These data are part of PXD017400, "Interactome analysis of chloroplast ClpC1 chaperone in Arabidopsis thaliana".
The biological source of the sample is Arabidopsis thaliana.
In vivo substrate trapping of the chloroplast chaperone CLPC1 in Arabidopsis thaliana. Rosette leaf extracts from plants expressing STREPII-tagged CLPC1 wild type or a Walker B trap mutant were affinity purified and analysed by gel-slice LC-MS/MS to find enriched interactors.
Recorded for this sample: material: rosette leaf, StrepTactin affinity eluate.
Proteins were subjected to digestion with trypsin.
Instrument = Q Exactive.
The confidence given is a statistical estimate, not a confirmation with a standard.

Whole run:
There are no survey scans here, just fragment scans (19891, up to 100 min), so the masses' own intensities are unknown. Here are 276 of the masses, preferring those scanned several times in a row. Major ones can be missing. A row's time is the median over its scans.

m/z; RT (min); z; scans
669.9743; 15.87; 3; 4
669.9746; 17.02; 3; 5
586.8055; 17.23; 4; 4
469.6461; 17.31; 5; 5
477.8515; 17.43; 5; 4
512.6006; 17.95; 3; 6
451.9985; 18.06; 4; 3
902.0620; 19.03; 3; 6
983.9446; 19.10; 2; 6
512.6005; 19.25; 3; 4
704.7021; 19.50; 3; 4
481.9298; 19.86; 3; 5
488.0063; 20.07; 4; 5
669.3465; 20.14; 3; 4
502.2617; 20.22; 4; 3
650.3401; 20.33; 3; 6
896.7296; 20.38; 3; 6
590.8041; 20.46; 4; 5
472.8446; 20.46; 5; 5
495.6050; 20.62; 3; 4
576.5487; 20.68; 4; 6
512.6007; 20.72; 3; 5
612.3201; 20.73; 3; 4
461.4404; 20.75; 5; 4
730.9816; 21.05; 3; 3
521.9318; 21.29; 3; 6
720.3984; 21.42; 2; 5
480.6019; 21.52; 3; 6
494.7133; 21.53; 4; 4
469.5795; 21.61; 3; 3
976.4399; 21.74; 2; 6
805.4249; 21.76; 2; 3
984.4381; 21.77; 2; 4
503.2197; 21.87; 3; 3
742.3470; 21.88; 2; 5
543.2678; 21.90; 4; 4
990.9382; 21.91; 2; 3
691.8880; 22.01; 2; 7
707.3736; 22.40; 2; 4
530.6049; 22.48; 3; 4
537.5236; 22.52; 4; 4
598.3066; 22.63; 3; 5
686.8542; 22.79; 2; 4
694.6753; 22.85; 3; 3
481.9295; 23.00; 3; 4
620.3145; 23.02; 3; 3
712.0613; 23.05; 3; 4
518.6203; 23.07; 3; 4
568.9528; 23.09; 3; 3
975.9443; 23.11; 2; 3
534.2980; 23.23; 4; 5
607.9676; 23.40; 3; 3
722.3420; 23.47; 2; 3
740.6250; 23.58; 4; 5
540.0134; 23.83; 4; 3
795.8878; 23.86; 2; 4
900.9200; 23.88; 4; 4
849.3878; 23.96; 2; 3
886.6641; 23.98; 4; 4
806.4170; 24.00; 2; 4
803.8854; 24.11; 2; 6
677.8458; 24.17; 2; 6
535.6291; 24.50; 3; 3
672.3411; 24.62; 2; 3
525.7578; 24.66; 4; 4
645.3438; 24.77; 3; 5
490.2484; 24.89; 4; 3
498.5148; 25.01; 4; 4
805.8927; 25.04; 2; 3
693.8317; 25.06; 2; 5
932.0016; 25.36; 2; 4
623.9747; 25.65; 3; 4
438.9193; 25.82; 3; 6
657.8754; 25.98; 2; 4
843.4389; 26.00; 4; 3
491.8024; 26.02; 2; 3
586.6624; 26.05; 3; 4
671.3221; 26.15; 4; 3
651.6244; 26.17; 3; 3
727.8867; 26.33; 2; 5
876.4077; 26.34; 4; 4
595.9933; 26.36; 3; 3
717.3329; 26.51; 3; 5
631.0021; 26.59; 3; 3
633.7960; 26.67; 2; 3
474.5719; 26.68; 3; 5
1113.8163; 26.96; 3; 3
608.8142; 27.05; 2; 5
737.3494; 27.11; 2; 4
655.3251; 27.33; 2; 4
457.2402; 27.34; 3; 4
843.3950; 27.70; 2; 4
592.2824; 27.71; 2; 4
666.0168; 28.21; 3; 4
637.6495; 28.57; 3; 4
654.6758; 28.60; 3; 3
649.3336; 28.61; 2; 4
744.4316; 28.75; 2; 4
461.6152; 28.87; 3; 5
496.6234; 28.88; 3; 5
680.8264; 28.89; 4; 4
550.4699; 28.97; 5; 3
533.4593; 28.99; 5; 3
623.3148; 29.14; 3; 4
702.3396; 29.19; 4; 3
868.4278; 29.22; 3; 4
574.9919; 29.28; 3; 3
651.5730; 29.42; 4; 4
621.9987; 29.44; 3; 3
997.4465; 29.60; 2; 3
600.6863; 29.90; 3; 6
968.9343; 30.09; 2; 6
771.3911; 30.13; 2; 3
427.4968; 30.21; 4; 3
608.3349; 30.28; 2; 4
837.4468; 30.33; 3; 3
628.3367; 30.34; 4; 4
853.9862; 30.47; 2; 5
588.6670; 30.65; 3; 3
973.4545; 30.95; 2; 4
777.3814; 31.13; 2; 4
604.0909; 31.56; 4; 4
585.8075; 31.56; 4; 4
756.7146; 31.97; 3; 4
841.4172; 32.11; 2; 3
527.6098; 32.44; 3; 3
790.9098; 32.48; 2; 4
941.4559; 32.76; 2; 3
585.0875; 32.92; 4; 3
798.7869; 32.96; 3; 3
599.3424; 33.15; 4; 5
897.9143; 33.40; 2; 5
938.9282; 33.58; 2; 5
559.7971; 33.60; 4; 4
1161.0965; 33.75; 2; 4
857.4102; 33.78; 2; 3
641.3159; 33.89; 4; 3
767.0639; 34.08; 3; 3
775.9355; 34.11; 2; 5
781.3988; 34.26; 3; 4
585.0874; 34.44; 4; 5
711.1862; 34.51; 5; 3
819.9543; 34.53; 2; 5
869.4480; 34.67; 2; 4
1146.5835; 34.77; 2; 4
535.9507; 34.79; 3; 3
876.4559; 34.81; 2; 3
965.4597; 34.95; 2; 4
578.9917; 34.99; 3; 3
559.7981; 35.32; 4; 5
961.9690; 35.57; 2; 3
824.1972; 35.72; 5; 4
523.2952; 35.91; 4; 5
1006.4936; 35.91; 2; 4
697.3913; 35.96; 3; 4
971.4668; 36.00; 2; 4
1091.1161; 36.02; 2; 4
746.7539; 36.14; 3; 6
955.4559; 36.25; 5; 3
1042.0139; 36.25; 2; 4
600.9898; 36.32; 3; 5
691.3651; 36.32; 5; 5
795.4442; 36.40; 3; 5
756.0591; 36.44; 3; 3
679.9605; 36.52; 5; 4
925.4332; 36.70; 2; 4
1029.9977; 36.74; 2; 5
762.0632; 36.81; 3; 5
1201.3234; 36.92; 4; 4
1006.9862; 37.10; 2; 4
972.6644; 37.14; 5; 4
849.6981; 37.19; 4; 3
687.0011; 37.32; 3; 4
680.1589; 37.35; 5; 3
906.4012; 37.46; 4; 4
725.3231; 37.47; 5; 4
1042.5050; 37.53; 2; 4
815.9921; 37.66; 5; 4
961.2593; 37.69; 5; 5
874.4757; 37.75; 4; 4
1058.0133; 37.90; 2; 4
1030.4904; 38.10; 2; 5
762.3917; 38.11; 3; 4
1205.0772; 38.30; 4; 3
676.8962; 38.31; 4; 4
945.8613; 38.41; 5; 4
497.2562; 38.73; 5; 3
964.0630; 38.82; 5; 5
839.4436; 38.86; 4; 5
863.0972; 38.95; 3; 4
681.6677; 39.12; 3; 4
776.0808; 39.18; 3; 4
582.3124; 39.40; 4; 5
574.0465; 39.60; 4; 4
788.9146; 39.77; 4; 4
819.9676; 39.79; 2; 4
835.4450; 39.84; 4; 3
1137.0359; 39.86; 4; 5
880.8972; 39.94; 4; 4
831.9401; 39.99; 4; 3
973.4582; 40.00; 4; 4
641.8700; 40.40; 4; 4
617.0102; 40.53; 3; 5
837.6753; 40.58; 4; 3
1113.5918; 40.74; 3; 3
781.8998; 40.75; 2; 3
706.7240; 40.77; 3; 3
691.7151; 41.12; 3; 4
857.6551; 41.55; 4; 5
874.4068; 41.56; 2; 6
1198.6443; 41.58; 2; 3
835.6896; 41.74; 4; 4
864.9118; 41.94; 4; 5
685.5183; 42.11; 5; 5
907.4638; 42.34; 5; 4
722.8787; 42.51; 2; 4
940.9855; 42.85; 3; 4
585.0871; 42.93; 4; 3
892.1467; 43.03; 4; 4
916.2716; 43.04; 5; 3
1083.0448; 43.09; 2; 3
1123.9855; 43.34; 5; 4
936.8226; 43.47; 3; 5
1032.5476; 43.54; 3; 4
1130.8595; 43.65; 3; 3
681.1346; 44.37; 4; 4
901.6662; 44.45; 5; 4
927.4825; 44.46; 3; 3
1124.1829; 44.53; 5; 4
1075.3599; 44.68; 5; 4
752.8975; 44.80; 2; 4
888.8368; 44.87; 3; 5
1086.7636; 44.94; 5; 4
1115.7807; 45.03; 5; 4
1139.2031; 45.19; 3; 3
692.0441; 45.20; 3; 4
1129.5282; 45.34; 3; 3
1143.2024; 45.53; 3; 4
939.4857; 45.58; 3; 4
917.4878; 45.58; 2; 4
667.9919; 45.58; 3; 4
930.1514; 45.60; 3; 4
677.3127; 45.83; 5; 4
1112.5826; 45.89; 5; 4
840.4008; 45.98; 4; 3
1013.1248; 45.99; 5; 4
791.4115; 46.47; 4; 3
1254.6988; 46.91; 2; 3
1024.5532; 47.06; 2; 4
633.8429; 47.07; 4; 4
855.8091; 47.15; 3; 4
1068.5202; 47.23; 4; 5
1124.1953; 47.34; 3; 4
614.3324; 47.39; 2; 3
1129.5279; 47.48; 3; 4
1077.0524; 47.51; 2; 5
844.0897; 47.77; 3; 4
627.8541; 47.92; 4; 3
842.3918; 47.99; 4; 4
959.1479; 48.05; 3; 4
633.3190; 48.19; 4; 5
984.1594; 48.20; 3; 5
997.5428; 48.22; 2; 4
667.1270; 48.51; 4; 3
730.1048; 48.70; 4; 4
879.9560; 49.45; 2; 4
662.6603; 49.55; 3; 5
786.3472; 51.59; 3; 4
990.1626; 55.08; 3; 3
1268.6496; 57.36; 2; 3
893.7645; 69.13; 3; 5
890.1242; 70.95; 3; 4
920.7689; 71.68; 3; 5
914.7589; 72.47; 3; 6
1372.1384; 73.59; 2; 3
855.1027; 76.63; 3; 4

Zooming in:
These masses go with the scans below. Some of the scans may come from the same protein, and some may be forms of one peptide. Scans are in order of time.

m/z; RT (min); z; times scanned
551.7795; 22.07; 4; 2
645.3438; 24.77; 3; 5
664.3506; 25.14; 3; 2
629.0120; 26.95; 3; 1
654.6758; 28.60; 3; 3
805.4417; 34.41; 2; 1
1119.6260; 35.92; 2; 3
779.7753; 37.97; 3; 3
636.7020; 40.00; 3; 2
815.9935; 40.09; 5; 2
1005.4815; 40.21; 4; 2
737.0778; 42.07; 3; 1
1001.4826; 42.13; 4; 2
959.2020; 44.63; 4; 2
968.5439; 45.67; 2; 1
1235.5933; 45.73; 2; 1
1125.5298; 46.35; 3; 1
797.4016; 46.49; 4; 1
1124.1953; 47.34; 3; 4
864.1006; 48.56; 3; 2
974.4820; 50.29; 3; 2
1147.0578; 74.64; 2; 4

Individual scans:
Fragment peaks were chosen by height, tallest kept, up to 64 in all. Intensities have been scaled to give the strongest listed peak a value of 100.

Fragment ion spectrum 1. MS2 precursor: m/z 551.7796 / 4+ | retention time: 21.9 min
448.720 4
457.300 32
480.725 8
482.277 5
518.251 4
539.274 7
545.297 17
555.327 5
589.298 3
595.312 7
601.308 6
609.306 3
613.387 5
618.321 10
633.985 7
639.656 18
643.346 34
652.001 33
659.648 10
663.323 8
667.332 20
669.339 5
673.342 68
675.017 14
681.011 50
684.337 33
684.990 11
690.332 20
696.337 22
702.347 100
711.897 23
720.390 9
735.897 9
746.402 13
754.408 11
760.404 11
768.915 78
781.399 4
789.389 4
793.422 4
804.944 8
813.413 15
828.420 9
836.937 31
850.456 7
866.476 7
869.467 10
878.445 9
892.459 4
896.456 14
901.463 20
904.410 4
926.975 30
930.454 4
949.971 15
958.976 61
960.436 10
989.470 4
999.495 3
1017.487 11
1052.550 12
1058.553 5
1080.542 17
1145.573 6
Peak labels: 555.327 [y4+] | 813.413 [y6+ +EE] | 960.436 [y7+ +M[Oxidation]] | 480.725 [y7++] | 601.308 [y9++ +LK] | 735.897 [y11++ +RL] | 793.422 [y12++ +D] | 836.937 [y13++ +S] | 901.463 [y14++ +E] | 958.976 [y15++ +D] | 639.656 [y15+++] | 673.342 [y16+++ +T] | 702.347 [y17+++ +S] | 696.337 [b12++] | 667.332 [y5-NH3+] | 804.944 [y13-CH4SO++] | 828.420 [y13-NH3++] | 869.467 [y14-CH4SO++] | 892.459 [y14-H2O++] | 926.975 [y15-CH4SO++] | 949.971 [y15-H2O++]
Interpretation: VSTDESDRLLKM[Oxidation]EETLH[Carbamidomethyl]K
Posterior probability: 0.50
Close rivals: VSTDESDRLLKM[Oxidation]EETLHK[Carbamidomethyl] - 0.15; VSTDESDRLLKM[Oxidation]E[Carbamidomethyl]ETLHK - 0.05; something else - 0.30
Positional isomers that this scan does not fully resolve.

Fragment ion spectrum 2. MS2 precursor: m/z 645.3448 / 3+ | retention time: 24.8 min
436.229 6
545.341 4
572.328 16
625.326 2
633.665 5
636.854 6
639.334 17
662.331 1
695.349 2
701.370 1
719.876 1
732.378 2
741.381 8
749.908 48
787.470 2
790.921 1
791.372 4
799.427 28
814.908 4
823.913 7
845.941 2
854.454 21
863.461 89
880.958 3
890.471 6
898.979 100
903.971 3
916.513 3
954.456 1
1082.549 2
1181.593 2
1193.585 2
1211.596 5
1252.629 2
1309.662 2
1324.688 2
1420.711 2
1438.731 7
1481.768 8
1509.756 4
Peak labels: 545.341 [y4+] | 787.470 [y6+ +LE] | 916.513 [y7+ +E] | 572.328 [y9++ +AR] | 636.854 [y10++ +E] | 701.370 [y11++ +E] | 749.908 [y12++ +P] | 799.427 [y13++ +V] | 863.461 [y14++ +Q] | 898.979 [y15++ +A] | 436.229 [b4+] | 662.331 [b6+ +PE] | 791.372 [b7+ +E] | 695.349 [b12++] | 823.913 [b14++ +KE] | 1481.768 [y12-NH3+] | 741.381 [y12-NH3++] | 790.921 [y13-NH3++] | 854.454 [y14-H2O++] | 890.471 [y15-NH3++] | 814.908 [b14-H2O++] | 639.334 [p-H2O+++]
Interpretation: HAQVPEEARELEKELR
Posterior probability: 0.99

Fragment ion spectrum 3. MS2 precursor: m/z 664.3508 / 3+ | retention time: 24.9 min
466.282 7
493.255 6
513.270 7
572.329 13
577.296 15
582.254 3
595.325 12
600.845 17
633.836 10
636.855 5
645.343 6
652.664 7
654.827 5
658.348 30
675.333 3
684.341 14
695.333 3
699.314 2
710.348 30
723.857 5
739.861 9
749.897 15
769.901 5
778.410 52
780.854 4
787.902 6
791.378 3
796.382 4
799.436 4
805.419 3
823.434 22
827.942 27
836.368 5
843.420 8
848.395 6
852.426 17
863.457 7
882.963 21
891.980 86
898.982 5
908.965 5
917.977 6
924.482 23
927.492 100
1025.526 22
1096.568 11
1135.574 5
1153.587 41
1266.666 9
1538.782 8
Peak labels: 572.329 [y9++] | 636.855 [y10++ +E] | 778.410 [y12++ +PE[Carbamidomethyl]] | 827.942 [y13++ +V] | 891.980 [y14++ +Q] | 927.492 [y15++ +A] | 848.395 [b7+] | 723.857 [b12++] | 787.902 [b13++ +K] | 852.426 [b14++ +E] | 908.965 [b15++ +L] | 1538.782 [y12-NH3+] | 769.901 [y12-NH3++] | 882.963 [y14-H2O++] | 843.420 [b14-H2O++] | 658.348 [p-H2O+++]
Interpretation: HAQVPE[Carbamidomethyl]EARELEKELR
Posterior probability: 0.45
Close rivals: H[Carbamidomethyl]AQVPEEARELEKELR - 0.10; something else - 0.45
Positional isomers that this scan does not fully resolve.

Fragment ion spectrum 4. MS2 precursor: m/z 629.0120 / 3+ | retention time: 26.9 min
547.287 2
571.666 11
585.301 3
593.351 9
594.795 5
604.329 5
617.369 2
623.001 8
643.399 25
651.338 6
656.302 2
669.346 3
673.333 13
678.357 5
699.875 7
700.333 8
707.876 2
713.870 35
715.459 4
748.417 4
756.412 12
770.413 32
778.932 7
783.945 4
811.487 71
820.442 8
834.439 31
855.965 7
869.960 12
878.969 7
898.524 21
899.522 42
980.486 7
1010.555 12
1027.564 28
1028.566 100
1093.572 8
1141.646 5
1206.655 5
Peak labels: 617.369 [y6+] | 593.351 [y11++] | 778.932 [y14++ +EIE] | 571.666 [y15+++ +R] | 700.333 [b5+] | 585.301 [b9++] | 678.357 [b11++ +VS] | 713.870 [b12++ +A] | 770.413 [b13++ +I] | 834.439 [b14++ +Q] | 869.960 [b15++ +A] | 669.346 [b11-H2O++] | 623.001 [p-H2O+++]
Interpretation: D[Carbamidomethyl]REIELRAEVSAIQAK
Posterior probability: 0.25
Close rivals: DREIE[Carbamidomethyl]LRAEVSAIQAK - 0.20; DRE[Carbamidomethyl]IELRAEVSAIQAK - 0.20; [Carbamidomethyl]-DREIELRAEVSAIQAK - 0.10; something else - 0.25
Positional isomers that this scan does not fully resolve.

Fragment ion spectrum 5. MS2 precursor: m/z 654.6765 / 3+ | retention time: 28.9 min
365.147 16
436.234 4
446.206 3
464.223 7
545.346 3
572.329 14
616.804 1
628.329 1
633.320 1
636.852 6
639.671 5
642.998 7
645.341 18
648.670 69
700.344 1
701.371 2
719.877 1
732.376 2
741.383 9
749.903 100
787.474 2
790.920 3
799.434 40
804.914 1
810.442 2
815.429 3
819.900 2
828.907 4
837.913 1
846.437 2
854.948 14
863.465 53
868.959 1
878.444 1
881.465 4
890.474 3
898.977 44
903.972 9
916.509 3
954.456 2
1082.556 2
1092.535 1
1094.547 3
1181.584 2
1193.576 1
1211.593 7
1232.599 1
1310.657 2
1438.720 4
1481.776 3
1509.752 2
Relative to scan 2, the neutral mass is about 28.00 Da heavier. The peaks in common include that scan's y7+, y9++, y10++, y11++, y12++, y13++, y14++ and y15++. Moved by the same mass, divided by the ion's charge: scan 2's b4+ to 464.223, b14++ to 837.913.
Peak labels: 545.346 [y4+] | 787.474 [y6+ +LE] | 916.509 [y7+ +E] | 572.329 [y9++ +AR] | 636.852 [y10++ +E] | 701.371 [y11++ +E] | 749.903 [y12++ +P] | 799.434 [y13++ +V] | 863.465 [y14++ +Q] | 898.977 [y15++ +A] | 464.223 [b4+] | 837.913 [b14++] | 628.329 [y10-NH3++] | 1481.776 [y12-NH3+] | 741.383 [y12-NH3++] | 790.920 [y13-NH3++] | 854.948 [y14-NH3++] | 890.474 [y15-NH3++] | 446.206 [b4-H2O+] | 700.344 [b12-H2O++] | 828.907 [b14-H2O++] | 436.234 [a4+] | 648.670 [p-H2O+++]
Interpretation: [Formyl]-HAQVPEEARELEKELR
Posterior probability: 0.75
Close rivals: something else - 0.25

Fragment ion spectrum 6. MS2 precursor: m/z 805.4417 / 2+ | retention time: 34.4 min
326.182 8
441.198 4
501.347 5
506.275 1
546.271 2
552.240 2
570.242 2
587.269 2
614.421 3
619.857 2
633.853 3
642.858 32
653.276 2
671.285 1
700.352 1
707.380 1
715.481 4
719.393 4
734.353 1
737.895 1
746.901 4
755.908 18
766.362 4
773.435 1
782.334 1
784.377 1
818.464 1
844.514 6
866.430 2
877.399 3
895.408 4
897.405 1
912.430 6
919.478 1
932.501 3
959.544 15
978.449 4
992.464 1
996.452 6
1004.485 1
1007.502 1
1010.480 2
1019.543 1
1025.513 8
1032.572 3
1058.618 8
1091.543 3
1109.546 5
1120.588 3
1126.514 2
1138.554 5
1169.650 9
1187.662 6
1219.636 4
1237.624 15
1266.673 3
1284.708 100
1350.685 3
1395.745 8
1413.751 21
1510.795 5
Peak labels: 501.347 [y4+] | 614.421 [y5+ +I] | 715.481 [y6+ +T] | 844.514 [y7+ +E] | 959.544 [y8+ +D] | 1058.618 [y9+ +V] | 1187.662 [y10+ +T[Formyl]] | 1284.708 [y11+ +P] | 642.858 [y11++] | 1413.751 [y12+ +E] | 707.380 [y12++] | 1510.795 [y13+ +P] | 755.908 [y13++] | 766.362 [b7+] | 895.408 [b8+ +E] | 996.452 [b9+ +T] | 1109.546 [b10+ +I] | 1350.685 [b12+ +QI] | 1169.650 [y10-H2O+] | 1266.673 [y11-H2O+] | 633.853 [y11-H2O++] | 1395.745 [y12-H2O+] | 746.901 [y13-H2O++] | 877.399 [b8-H2O+] | 978.449 [b9-H2O+] | 1091.543 [b10-H2O+] | 441.198 [int(PT[Formyl]VD)] | 570.242 [int(PT[Formyl]VDE)]
Interpretation: VPEPT[Formyl]VDETIQILK
Posterior probability: 0.90

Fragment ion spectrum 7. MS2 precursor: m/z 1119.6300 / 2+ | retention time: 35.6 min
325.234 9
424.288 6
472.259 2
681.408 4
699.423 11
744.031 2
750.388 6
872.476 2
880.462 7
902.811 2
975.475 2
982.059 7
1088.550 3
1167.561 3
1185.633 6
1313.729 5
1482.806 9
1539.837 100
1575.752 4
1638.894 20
Peak labels: 1313.729 [y11+] | 1539.837 [y13+ +PE] | 1638.894 [y14+ +V] | 982.059 [y17++ +PVK] | 472.259 [b4+] | 699.423 [b6+ +KV] | 681.408 [b6-H2O+]
Interpretation: FQPVKVPEPTVDE[Carbamidomethyl]TIQILK
Posterior probability: 0.20
Close rivals: FQPVKVPEPTVD[Carbamidomethyl]ETIQILK - 0.15; something else - 0.65
Positional isomers that this scan does not fully resolve.

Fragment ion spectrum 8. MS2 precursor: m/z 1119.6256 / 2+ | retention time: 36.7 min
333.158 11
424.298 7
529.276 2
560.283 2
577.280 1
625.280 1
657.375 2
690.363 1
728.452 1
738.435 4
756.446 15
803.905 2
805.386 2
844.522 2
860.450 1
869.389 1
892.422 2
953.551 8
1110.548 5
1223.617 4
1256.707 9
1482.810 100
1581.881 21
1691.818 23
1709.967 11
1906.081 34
Peak labels: 844.522 [y7+] | 1256.707 [y11+] | 1482.810 [y13+ +PE] | 1581.881 [y14+ +V] | 1709.967 [y15+ +K] | 1906.081 [y17+ +PV] | 953.551 [y17++] | 333.158 [b2+ +[Carbamidomethyl]-FQ] | 529.276 [b4+ +PV] | 657.375 [b5+ +K] | 756.446 [b6+ +V] | 738.435 [b6-H2O+] | 803.905 [b14-H2O++] | 860.450 [b15-H2O++] | 728.452 [a6+]
Interpretation: [Carbamidomethyl]-FQPVKVPEPTVDETIQILK
Posterior probability: 0.35
Close rivals: something else - 0.65

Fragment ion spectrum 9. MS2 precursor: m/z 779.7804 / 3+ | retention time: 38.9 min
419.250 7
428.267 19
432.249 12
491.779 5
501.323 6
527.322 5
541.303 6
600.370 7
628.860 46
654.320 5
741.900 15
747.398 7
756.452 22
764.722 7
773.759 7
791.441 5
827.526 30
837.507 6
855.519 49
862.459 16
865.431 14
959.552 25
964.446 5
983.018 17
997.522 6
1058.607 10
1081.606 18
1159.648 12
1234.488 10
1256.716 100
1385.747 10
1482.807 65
Peak labels: 959.552 [y8+] | 1058.607 [y9+ +V] | 1159.648 [y10+ +T] | 1256.716 [y11+ +P] | 628.860 [y11++] | 1385.747 [y12+ +E] | 1482.807 [y13+ +P] | 741.900 [y13++] | 791.441 [y14++ +V] | 756.452 [b6+] | 855.519 [b7+ +V] | 428.267 [b7++] | 1081.606 [b9+ +PE] | 541.303 [b9++] | 747.398 [b13++] | 862.459 [b15++ +ET] | 983.018 [b17++ +IQ] | 837.507 [b7-H2O+] | 419.250 [b7-H2O++] | 827.526 [a7+] | 773.759 [p-H2O+++]
Interpretation: RFQPVKVPEPTVDETIQILK
Posterior probability: 0.99

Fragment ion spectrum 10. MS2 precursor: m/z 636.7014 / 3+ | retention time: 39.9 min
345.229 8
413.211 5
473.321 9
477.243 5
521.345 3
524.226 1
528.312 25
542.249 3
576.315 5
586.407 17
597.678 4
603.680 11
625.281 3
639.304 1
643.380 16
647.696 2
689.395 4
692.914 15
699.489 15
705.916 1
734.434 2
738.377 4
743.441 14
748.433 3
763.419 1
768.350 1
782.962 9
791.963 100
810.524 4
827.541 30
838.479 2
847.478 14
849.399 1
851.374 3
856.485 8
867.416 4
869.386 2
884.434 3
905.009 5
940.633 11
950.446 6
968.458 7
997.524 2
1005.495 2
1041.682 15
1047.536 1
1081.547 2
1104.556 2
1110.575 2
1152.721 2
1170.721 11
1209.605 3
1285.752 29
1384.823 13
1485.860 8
Compared with scan 6, the neutral mass is about 298.21 Da heavier. Moved by the same mass, divided by the ion's charge: that scan's y10+ to 1485.860 (y13+ here), y11++ to 791.963 (y14++ here), y12++ to 856.485 (y15++ here), y13++ to 905.009 (y16++ here).
Peak labels: 345.229 [y3+ +GLR] | 473.321 [y4+ +K] | 586.407 [y5+ +L] | 699.489 [y6+ +I] | 827.541 [y7+ +Q] | 940.633 [y8+ +I] | 1041.682 [y9+ +T] | 521.345 [y9++] | 1170.721 [y10+ +E] | 1285.752 [y11+ +D] | 643.380 [y11++] | 1384.823 [y12+ +V] | 692.914 [y12++] | 1485.860 [y13+ +T] | 743.441 [y13++] | 791.963 [y14++ +P] | 528.312 [y14+++] | 856.485 [y15++ +E] | 905.009 [y16++ +P] | 603.680 [y16+++] | 738.377 [b7+] | 867.416 [b8+ +E] | 968.458 [b9+ +T] | 1081.547 [b10+ +I] | 1209.605 [b11+ +Q] | 810.524 [y7-NH3+] | 1152.721 [y10-H2O+] | 734.434 [y13-H2O++] | 782.962 [y14-H2O++] | 847.478 [y15-H2O++] | 849.399 [b8-H2O+] | 950.446 [b9-H2O+] | 542.249 [int(PTVDE)] | 639.304 [int(PEPTVD)]
Interpretation: VPEPTVDETIQILKGLR
Posterior probability: 0.99

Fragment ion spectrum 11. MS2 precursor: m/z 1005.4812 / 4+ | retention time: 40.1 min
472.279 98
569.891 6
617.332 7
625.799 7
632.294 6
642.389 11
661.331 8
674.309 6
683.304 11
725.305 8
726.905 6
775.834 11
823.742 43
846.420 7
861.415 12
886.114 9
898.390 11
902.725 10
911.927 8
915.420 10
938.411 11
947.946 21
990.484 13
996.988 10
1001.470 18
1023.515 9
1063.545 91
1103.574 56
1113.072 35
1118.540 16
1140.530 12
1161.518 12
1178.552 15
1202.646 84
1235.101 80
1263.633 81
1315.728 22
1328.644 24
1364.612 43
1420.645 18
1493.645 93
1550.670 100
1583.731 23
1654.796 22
Peak labels: 472.279 [y4+] | 642.389 [y6+ +GI] | 1103.574 [y10+] | 1202.646 [y11+ +V] | 1315.728 [y12+ +I] | 726.905 [y13++ +H] | 1063.545 [y19++] | 1113.072 [y20++ +V] | 1235.101 [y22++ +PM[Oxidation]] | 823.742 [y22+++] | 1263.633 [y23++ +G] | 661.331 [b6+] | 861.415 [b8+ +AE] | 1178.552 [b11+ +SET] | 1364.612 [b13+ +GE] | 1493.645 [b14+ +E] | 1550.670 [b15+ +G] | 775.834 [b15++] | 1161.518 [b11-NH3+] | 938.411 [b18-H2O++]
Interpretation: GKEMSKAESETGEEGPM[Oxidation]VTESDIQHIVSSWTGIPVEK
Posterior probability: 0.90

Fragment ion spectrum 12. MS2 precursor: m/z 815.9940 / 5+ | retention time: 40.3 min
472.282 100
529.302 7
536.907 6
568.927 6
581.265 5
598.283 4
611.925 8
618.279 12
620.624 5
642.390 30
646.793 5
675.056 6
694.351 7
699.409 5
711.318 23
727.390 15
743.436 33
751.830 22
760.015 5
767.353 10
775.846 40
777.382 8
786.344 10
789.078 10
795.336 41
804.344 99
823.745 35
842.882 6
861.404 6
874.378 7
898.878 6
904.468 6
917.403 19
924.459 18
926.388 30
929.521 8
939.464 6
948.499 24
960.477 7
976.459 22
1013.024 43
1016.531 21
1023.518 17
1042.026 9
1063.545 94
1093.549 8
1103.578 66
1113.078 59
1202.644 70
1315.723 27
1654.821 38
Peak labels: 472.282 [y4+] | 642.390 [y6+ +GI] | 743.436 [y7+ +T] | 929.521 [y8+ +W] | 1016.531 [y9+ +S] | 1103.578 [y10+ +S] | 1202.644 [y11+ +V] | 1315.723 [y12+ +I] | 948.499 [y17++] | 1013.024 [y18++ +E] | 1063.545 [y19++ +T] | 1113.078 [y20++ +V] | 823.745 [y22+++ +PM[Oxidation]] | 618.279 [b11++] | 646.793 [b12++ +G] | 711.318 [b13++ +E] | 775.846 [b14++ +E] | 804.344 [b15++ +G] | 568.927 [b16+++ +P] | 926.388 [b17++ +M[Oxidation]] | 795.336 [b15-H2O++] | 917.403 [b17-H2O++]
Interpretation: GKEMSK[Carbamidomethyl]AESETGEEGPM[Oxidation]VTESDIQHIVSSWTGIPVEK
Posterior probability: 0.15
Close rivals: GK[Carbamidomethyl]EMSKAESETGEEGPM[Oxidation]VTESDIQHIVSSWTGIPVEK - 0.15; GKEMSKAESE[Carbamidomethyl]TGEEGPM[Oxidation]VTESDIQHIVSSWTGIPVEK - 0.10; GKE[Carbamidomethyl]MSKAESETGEEGPM[Oxidation]VTESDIQHIVSSWTGIPVEK - 0.05; something else - 0.55
Positional isomers that this scan does not fully resolve.

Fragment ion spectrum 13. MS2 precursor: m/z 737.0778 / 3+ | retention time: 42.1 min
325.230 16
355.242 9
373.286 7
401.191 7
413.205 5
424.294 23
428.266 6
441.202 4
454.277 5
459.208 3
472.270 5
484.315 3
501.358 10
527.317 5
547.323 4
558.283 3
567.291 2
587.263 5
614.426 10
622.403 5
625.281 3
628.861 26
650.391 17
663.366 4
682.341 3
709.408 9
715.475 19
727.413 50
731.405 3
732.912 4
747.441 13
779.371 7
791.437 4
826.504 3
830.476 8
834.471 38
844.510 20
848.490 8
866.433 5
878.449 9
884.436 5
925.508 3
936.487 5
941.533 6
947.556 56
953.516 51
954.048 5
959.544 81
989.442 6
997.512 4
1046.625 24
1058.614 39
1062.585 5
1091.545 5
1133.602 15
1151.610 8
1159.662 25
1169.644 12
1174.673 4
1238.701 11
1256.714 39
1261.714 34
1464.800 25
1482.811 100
Against scan 6, the neutral mass is about 599.34 Da heavier. Shared peaks include scan 6's y5+, y6+, y7+, y8+ and y9+.
Peak labels: 373.286 [y3+ +ILK] | 614.426 [y5+ +IQ] | 715.475 [y6+ +T] | 844.510 [y7+ +E] | 959.544 [y8+ +D] | 1058.614 [y9+ +V] | 1159.662 [y10+ +T] | 1256.714 [y11+ +P] | 628.861 [y11++] | 1482.811 [y13+ +PE] | 791.437 [y14++ +V] | 727.413 [b6+] | 953.516 [b8+ +PE] | 1151.610 [b10+ +PT] | 484.315 [y4-NH3+] | 826.504 [y7-H2O+] | 941.533 [y8-H2O+] | 1238.701 [y11-H2O+] | 1464.800 [y13-H2O+] | 709.408 [b6-H2O+] | 936.487 [b8-NH3+] | 1133.602 [b10-H2O+] | 731.405 [p-NH3+++] | 413.205 [int(PTVD)] | 424.294 [int(PVKV)] | 459.208 [int(DETI)] | 650.391 [int(PVKVPE)]
Interpretation: [Formyl]-FQPVKVPEPTVDETIQILK
Posterior probability: 0.80
Close rivals: something else - 0.20

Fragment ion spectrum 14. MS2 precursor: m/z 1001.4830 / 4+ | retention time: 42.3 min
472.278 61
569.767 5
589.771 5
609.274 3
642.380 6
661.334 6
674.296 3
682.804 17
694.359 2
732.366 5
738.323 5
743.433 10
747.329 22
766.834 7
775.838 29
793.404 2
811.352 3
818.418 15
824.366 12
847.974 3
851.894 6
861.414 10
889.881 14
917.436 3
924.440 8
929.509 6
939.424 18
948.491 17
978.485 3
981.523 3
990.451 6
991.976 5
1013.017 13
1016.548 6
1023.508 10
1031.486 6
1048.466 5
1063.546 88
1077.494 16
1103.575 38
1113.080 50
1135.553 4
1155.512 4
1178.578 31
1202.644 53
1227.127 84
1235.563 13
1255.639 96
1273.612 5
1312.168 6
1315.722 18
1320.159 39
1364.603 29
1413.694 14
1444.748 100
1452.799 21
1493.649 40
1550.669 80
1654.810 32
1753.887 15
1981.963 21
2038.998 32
Against scan 11, the neutral mass is about 15.99 Da lighter. Recurring here: that scan's b15++, y4+, y6+, y10+, y11+, y12+, y19++ and y20++. Moved by the same mass, divided by the ion's charge: scan 11's y22++ to 1227.127, y22+++ to 818.418, y23++ to 1255.639.
Peak labels: 472.278 [y4+] | 642.380 [y6+ +GI] | 743.433 [y7+ +T] | 929.509 [y8+ +W] | 1016.548 [y9+ +S] | 1103.575 [y10+ +S] | 1202.644 [y11+ +V] | 1315.722 [y12+ +I] | 1452.799 [y13+ +H] | 948.491 [y17++] | 1013.017 [y18++ +E] | 1063.546 [y19++ +T] | 1113.080 [y20++ +V] | 1227.127 [y22++ +PM] | 818.418 [y22+++] | 1255.639 [y23++ +G] | 1320.159 [y24++ +E] | 661.334 [b6+] | 732.366 [b7+ +A] | 861.414 [b8+ +E] | 1077.494 [b10+ +SE] | 589.771 [b11++ +T] | 1235.563 [b12+ +G] | 1364.603 [b13+ +E] | 682.804 [b13++] | 1493.649 [b14+ +E] | 747.329 [b14++] | 1550.669 [b15+ +G] | 775.838 [b15++] | 824.366 [b16++ +P] | 889.881 [b17++ +M] | 939.424 [b18++ +V] | 1155.512 [b22++] | 609.274 [b12-H2O++] | 674.296 [b13-NH3++] | 738.323 [b14-H2O++] | 766.834 [b15-H2O++]
Interpretation: GKEMSKAESETGEEGPMVTESDIQHIVSSWTGIPVEK
Posterior probability: 0.99

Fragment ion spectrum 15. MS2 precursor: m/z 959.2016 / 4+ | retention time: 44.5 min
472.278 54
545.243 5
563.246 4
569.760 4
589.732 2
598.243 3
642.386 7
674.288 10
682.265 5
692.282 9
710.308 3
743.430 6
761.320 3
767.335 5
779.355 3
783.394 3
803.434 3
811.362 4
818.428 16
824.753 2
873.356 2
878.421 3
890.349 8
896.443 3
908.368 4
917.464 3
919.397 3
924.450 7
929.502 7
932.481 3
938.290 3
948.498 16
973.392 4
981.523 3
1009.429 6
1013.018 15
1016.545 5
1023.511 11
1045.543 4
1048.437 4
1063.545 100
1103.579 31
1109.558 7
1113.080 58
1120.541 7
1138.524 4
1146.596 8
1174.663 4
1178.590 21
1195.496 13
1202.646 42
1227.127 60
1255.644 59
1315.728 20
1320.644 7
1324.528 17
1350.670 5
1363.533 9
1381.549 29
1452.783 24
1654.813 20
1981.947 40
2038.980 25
Relative to scan 11, the neutral mass is about 185.12 Da lighter. The peaks in common include scan 11's y4+, y6+, y10+, y11+, y12+, y19++ and y20++.
Peak labels: 472.278 [y4+] | 642.386 [y6+ +GI] | 743.430 [y7+ +T] | 929.502 [y8+ +W] | 1016.545 [y9+ +S] | 1103.579 [y10+ +S] | 1202.646 [y11+ +V] | 1315.728 [y12+ +I] | 1452.783 [y13+ +H] | 948.498 [y17++] | 1013.018 [y18++ +E] | 1063.545 [y19++ +T] | 1113.080 [y20++ +V] | 1178.590 [y21++ +M] | 1227.127 [y22++ +P] | 818.428 [y22+++] | 1255.644 [y23++ +G] | 563.246 [b5+] | 908.368 [b8+ +ESE] | 1009.429 [b9+ +T] | 1195.496 [b11+ +GE] | 598.243 [b11++] | 1324.528 [b12+ +E] | 1381.549 [b13+ +G] | 545.243 [b5-H2O+] | 674.288 [b6-H2O+] | 761.320 [b7-H2O+] | 890.349 [b8-H2O+] | 1048.437 [b10-H2O+] | 589.732 [b11-NH3++] | 1363.533 [b13-H2O+] | 682.265 [b13-H2O++]
Interpretation: EM[Oxidation]SKAESETGEEGPMVTESDIQHIVSSWTGIPVEK
Posterior probability: 0.99

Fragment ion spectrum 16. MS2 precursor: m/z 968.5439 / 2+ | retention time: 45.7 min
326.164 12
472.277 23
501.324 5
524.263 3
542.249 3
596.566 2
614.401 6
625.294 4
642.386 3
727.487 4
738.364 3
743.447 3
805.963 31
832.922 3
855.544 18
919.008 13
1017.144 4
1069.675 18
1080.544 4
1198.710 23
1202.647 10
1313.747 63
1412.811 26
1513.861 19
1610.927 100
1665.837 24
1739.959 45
Relative to scan 10, this peptide measures about 27.99 Da heavier. Shared peaks include that scan's b7+. Moved by the same mass: scan 10's y5+ to 614.401, y6+ to 727.487, y7+ to 855.544, y9+ to 1069.675, y10+ to 1198.710.
Peak labels: 614.401 [y5+] | 727.487 [y6+ +I] | 855.544 [y7+ +Q] | 1069.675 [y9+ +TI] | 1198.710 [y10+ +E] | 1313.747 [y11+ +D] | 1412.811 [y12+ +V] | 1513.861 [y13+ +T] | 1610.927 [y14+ +P] | 805.963 [y14++] | 1739.959 [y15+ +E] | 919.008 [y16++ +P] | 738.364 [b7+] | 542.249 [int(PTVDE)]
Interpretation: VPEPTVDETIQILK[Formyl]GLR
Posterior probability: 0.90

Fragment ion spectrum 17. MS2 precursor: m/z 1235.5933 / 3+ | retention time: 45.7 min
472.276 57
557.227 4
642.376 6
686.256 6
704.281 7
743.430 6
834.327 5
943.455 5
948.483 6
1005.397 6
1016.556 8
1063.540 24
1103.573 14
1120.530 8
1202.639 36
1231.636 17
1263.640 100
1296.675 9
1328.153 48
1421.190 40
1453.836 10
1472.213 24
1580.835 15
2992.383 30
Against scan 15, this peptide measures about 129.02 Da lighter. The peaks in common include scan 15's y4+, y6+, y7+, y9+, y10+, y11+, y17++ and y19++.
Peak labels: 472.276 [y4+] | 642.376 [y6+ +GI] | 743.430 [y7+ +T] | 1016.556 [y9+ +SW] | 1103.573 [y10+ +S] | 1202.639 [y11+ +V] | 1580.835 [y14+ +QHI] | 948.483 [y17++ +SDI] | 1063.540 [y19++ +TE] | 1263.640 [y23++] | 1328.153 [y24++ +E] | 1421.190 [y26++ +GE] | 1231.636 [y23-CH4SO++]
Interpretation: MSKAESETGEEGPM[Oxidation]VTESDIQHIVSSWTGIPVEK
Posterior probability: 0.90

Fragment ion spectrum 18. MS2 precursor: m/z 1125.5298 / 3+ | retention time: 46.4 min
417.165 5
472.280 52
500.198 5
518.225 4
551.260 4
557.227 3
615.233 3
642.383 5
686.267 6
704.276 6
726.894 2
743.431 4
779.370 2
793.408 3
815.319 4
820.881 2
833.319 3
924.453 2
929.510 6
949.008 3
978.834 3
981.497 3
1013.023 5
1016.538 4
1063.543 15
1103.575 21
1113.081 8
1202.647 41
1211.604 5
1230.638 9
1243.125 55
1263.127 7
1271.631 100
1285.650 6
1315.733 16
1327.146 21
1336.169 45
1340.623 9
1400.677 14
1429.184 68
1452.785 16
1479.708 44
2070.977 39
Against scan 17, this peptide measures about 330.19 Da lighter. Shared peaks include scan 17's y4+, y6+, y7+, y9+, y10+, y11+ and y19++.
Peak labels: 472.280 [y4+] | 642.383 [y6+ +GI] | 743.431 [y7+ +T] | 929.510 [y8+ +W] | 1016.538 [y9+ +S] | 1103.575 [y10+ +S] | 1202.647 [y11+ +V] | 1315.733 [y12+ +I] | 1452.785 [y13+ +H] | 726.894 [y13++] | 1013.023 [y18++] | 1063.543 [y19++ +T] | 1113.081 [y20++ +V] | 1243.125 [y22++ +P[Oxidation]M[Oxidation]] | 1271.631 [y23++ +G] | 1400.677 [y25++ +EE] | 1429.184 [y26++ +G] | 1479.708 [y27++ +T] | 417.165 [b4+] | 704.276 [b7+ +TGE] | 833.319 [b8+ +E] | 1263.127 [y23-NH3++] | 1327.146 [y24-H2O++] | 500.198 [b5-H2O+] | 557.227 [b6-H2O+] | 686.267 [b7-H2O+]
Interpretation: AESETGEEGP[Oxidation]M[Oxidation]VTESDIQHIVSSWTGIPVEK
Posterior probability: 0.90

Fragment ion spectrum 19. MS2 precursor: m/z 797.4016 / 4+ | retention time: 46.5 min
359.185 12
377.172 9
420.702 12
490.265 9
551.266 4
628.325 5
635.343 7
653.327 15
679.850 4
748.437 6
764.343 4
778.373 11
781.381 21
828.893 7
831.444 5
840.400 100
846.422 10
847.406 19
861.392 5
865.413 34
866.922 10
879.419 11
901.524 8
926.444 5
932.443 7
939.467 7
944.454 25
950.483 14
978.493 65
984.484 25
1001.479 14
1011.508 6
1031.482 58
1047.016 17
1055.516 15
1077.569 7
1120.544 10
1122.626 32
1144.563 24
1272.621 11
Peak labels: 1001.479 [y8+] | 984.484 [y16++] | 1055.516 [y18++ +AA] | 778.373 [b6+] | 865.413 [b7+ +S] | 978.493 [b8+ +L] | 1077.569 [b9+ +V] | 1272.621 [b22++] | 781.381 [y6-H2O+] | 1011.508 [y17-NH3++] | 1047.016 [y18-NH3++] | 847.406 [b7-H2O+]
Interpretation: LRYTDESLVAAAQLSYQYISDRFLPDK, carrying an aluminium ion in place of three protons (+23.958 Da) at an undetermined site
Posterior probability: 0.40
Close rivals: something else - 0.60

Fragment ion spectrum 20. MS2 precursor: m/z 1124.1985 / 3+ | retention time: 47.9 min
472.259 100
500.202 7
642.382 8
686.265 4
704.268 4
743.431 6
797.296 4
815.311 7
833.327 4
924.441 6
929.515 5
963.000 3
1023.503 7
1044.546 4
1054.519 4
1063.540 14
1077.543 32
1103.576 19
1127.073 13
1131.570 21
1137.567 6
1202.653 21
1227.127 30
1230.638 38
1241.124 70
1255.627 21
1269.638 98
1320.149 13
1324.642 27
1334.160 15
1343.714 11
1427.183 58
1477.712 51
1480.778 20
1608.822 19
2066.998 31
Relative to scan 18, this peptide measures about 3.99 Da lighter. Shared peaks include that scan's b7+, b8+, y6+, y7+ and y8+. Shifted by that mass, divided by the ion's charge: that scan's y22++ to 1241.124, y23++ to 1269.638, y26++ to 1427.183, y27++ to 1477.712.
Peak labels: 642.382 [y6+] | 743.431 [y7+ +T] | 929.515 [y8+ +W] | 1044.546 [y9+ +S[Formyl]] | 1131.570 [y10+ +S] | 1230.638 [y11+ +V] | 1343.714 [y12+ +I] | 1480.778 [y13+ +H] | 1608.822 [y14+ +Q] | 1077.543 [y19++] | 1127.073 [y20++ +V] | 1241.124 [y22++ +PM] | 1269.638 [y23++ +G] | 1334.160 [y24++ +E] | 1427.183 [y26++ +GE] | 1477.712 [y27++ +T] | 704.268 [b7+] | 833.327 [b8+ +E] | 500.202 [b5-H2O+] | 686.265 [b7-H2O+] | 815.311 [b8-H2O+]
Interpretation: AESETGEEGPMVTESDIQHIVSS[Formyl]WTGIPVEK
Posterior probability: 0.80
Close rivals: AESETGEEGPMVTESDIQHIVS[Formyl]SWTGIPVEK - 0.10
Positional isomers that this scan does not fully resolve.

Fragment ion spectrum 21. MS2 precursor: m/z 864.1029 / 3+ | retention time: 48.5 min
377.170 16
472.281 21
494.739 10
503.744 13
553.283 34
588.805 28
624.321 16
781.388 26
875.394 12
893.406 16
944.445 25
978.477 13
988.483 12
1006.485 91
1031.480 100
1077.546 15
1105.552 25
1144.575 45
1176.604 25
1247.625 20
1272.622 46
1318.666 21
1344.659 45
Peak labels: 781.388 [y6+] | 944.445 [y7+ +Y] | 1031.480 [y8+ +S] | 1144.575 [y9+ +L] | 1272.622 [y10+ +Q] | 893.406 [b7+] | 1006.485 [b8+ +L] | 503.744 [b8++] | 1105.552 [b9+ +V] | 553.283 [b9++] | 1176.604 [b10+ +A] | 588.805 [b10++] | 1247.625 [b11+ +A] | 624.321 [b11++] | 1318.666 [b12+ +A] | 875.394 [b7-H2O+] | 988.483 [b8-H2O+] | 494.739 [b8-H2O++]
Interpretation: [Formyl]-LRYTDESLVAAAQLSYQYISDR
Posterior probability: 0.15
Close rivals: LRYTDES[Formyl]LVAAAQLSYQYISDR - 0.10; LRYT[Formyl]DESLVAAAQLSYQYISDR - 0.05; something else - 0.70
Positional isomers that this scan does not fully resolve.

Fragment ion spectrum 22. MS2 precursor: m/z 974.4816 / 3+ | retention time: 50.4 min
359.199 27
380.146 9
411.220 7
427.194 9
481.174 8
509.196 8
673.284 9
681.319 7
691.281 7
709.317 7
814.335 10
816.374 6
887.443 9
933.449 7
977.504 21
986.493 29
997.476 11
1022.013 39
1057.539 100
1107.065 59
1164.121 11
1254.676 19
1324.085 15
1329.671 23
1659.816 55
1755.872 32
Peak labels: 359.199 [y3+ +PDK] | 977.504 [y8+] | 1659.816 [y13+] | 986.493 [y16++ +AQL] | 1022.013 [y17++ +A] | 1057.539 [y18++ +A] | 1107.065 [y19++ +V] | 380.146 [b3+ +YTD] | 509.196 [b4+ +E] | 709.317 [b6+ +SL] | 1755.872 [y14-NH3+] | 691.281 [b6-H2O+]
Interpretation: YTDESLVAAAQLS[Formyl]YQYISDRFLPDK
Posterior probability: 0.35
Close rivals: something else - 0.65

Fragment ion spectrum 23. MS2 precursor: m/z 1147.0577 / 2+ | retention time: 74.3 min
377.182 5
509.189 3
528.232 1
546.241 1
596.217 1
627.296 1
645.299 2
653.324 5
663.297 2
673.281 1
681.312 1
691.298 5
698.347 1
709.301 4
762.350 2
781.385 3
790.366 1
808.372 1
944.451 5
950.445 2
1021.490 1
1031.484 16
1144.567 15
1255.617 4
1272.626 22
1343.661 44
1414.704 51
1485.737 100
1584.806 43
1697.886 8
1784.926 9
Peak labels: 377.182 [y3+ +SDR] | 653.324 [y5+ +YI] | 781.385 [y6+ +Q] | 944.451 [y7+ +Y] | 1031.484 [y8+ +S] | 1144.567 [y9+ +L] | 1272.626 [y10+ +Q] | 1343.661 [y11+ +A] | 1414.704 [y12+ +A] | 1485.737 [y13+ +A] | 1584.806 [y14+ +V] | 1697.886 [y15+ +L] | 1784.926 [y16+ +S] | 509.189 [b4+] | 596.217 [b5+ +S] | 709.301 [b6+ +L] | 808.372 [b7+ +V] | 950.445 [b9+ +AA] | 1021.490 [b10+ +A] | 1255.617 [y10-NH3+] | 691.298 [b6-H2O+] | 790.366 [b7-H2O+] | 681.312 [a6+]
Interpretation: YTDESLVAAAQLSYQYISDR
Posterior probability: 0.99

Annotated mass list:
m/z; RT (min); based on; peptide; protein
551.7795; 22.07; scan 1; VSTDESDRLLKM[Oxidation]EETLH[Carbamidomethyl]K (only a guess); CLPC1, if the peptide is right
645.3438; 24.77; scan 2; HAQVPEEARELEKELR; CLPC1
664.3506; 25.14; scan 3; HAQVPE[Carbamidomethyl]EARELEKELR (only a guess); CLPC1, if the peptide is right
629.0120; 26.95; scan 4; D[Carbamidomethyl]REIELRAEVSAIQAK (only a guess); CLPC1, if the peptide is right
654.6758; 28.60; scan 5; [Formyl]-HAQVPEEARELEKELR (uncertain); CLPC1, if the peptide is right
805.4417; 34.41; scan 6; VPEPT[Formyl]VDETIQILK; CLPC1
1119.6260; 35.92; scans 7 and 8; [Carbamidomethyl]-FQPVKVPEPTVDETIQILK (only a guess); CLPC1, if the peptide is right
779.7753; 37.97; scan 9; RFQPVKVPEPTVDETIQILK; CLPC1
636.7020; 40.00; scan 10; VPEPTVDETIQILKGLR; CLPC1
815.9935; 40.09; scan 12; GKEMSK[Carbamidomethyl]AESETGEEGPM[Oxidation]VTESDIQHIVSSWTGIPVEK (only a guess); CLPC1, if the peptide is right
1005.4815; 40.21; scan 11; GKEMSKAESETGEEGPM[Oxidation]VTESDIQHIVSSWTGIPVEK; CLPC1
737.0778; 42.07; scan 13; [Formyl]-FQPVKVPEPTVDETIQILK (uncertain); CLPC1, if the peptide is right
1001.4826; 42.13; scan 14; GKEMSKAESETGEEGPMVTESDIQHIVSSWTGIPVEK; CLPC1
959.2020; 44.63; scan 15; EM[Oxidation]SKAESETGEEGPMVTESDIQHIVSSWTGIPVEK; CLPC1
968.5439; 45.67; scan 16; VPEPTVDETIQILK[Formyl]GLR; CLPC1
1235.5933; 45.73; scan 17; MSKAESETGEEGPM[Oxidation]VTESDIQHIVSSWTGIPVEK; CLPC1
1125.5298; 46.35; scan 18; AESETGEEGP[Oxidation]M[Oxidation]VTESDIQHIVSSWTGIPVEK; CLPC1
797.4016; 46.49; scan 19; LRYTDESLVAAAQLSYQYISDRFLPDK and an aluminium ion in place of three protons (+23.958 Da), position not fixed by the fragments (only a guess); CLPC1, if the peptide is right
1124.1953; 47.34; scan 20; AESETGEEGPMVTESDIQHIVSS[Formyl]WTGIPVEK (site uncertain); CLPC1
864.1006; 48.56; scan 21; [Formyl]-LRYTDESLVAAAQLSYQYISDR (only a guess); CLPC1, if the peptide is right
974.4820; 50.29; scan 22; YTDESLVAAAQLS[Formyl]YQYISDRFLPDK (only a guess); CLPC1, if the peptide is right
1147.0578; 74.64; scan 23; YTDESLVAAAQLSYQYISDR; CLPC1

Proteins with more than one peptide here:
- Scans 2, 6, 9, 10, 11, 14, 15, 16, 17, 18, 20 and 23: 9 peptides of Chaperone protein ClpC1, chloroplastic (CLPC1, Q9FI56). These scans cover residues 427-449, 460-479, 500-515 and 554-590 of its 929 residues. Scans 1, 3, 4, 5, 7, 8, 12, 13, 19, 21 and 22 may belong here too.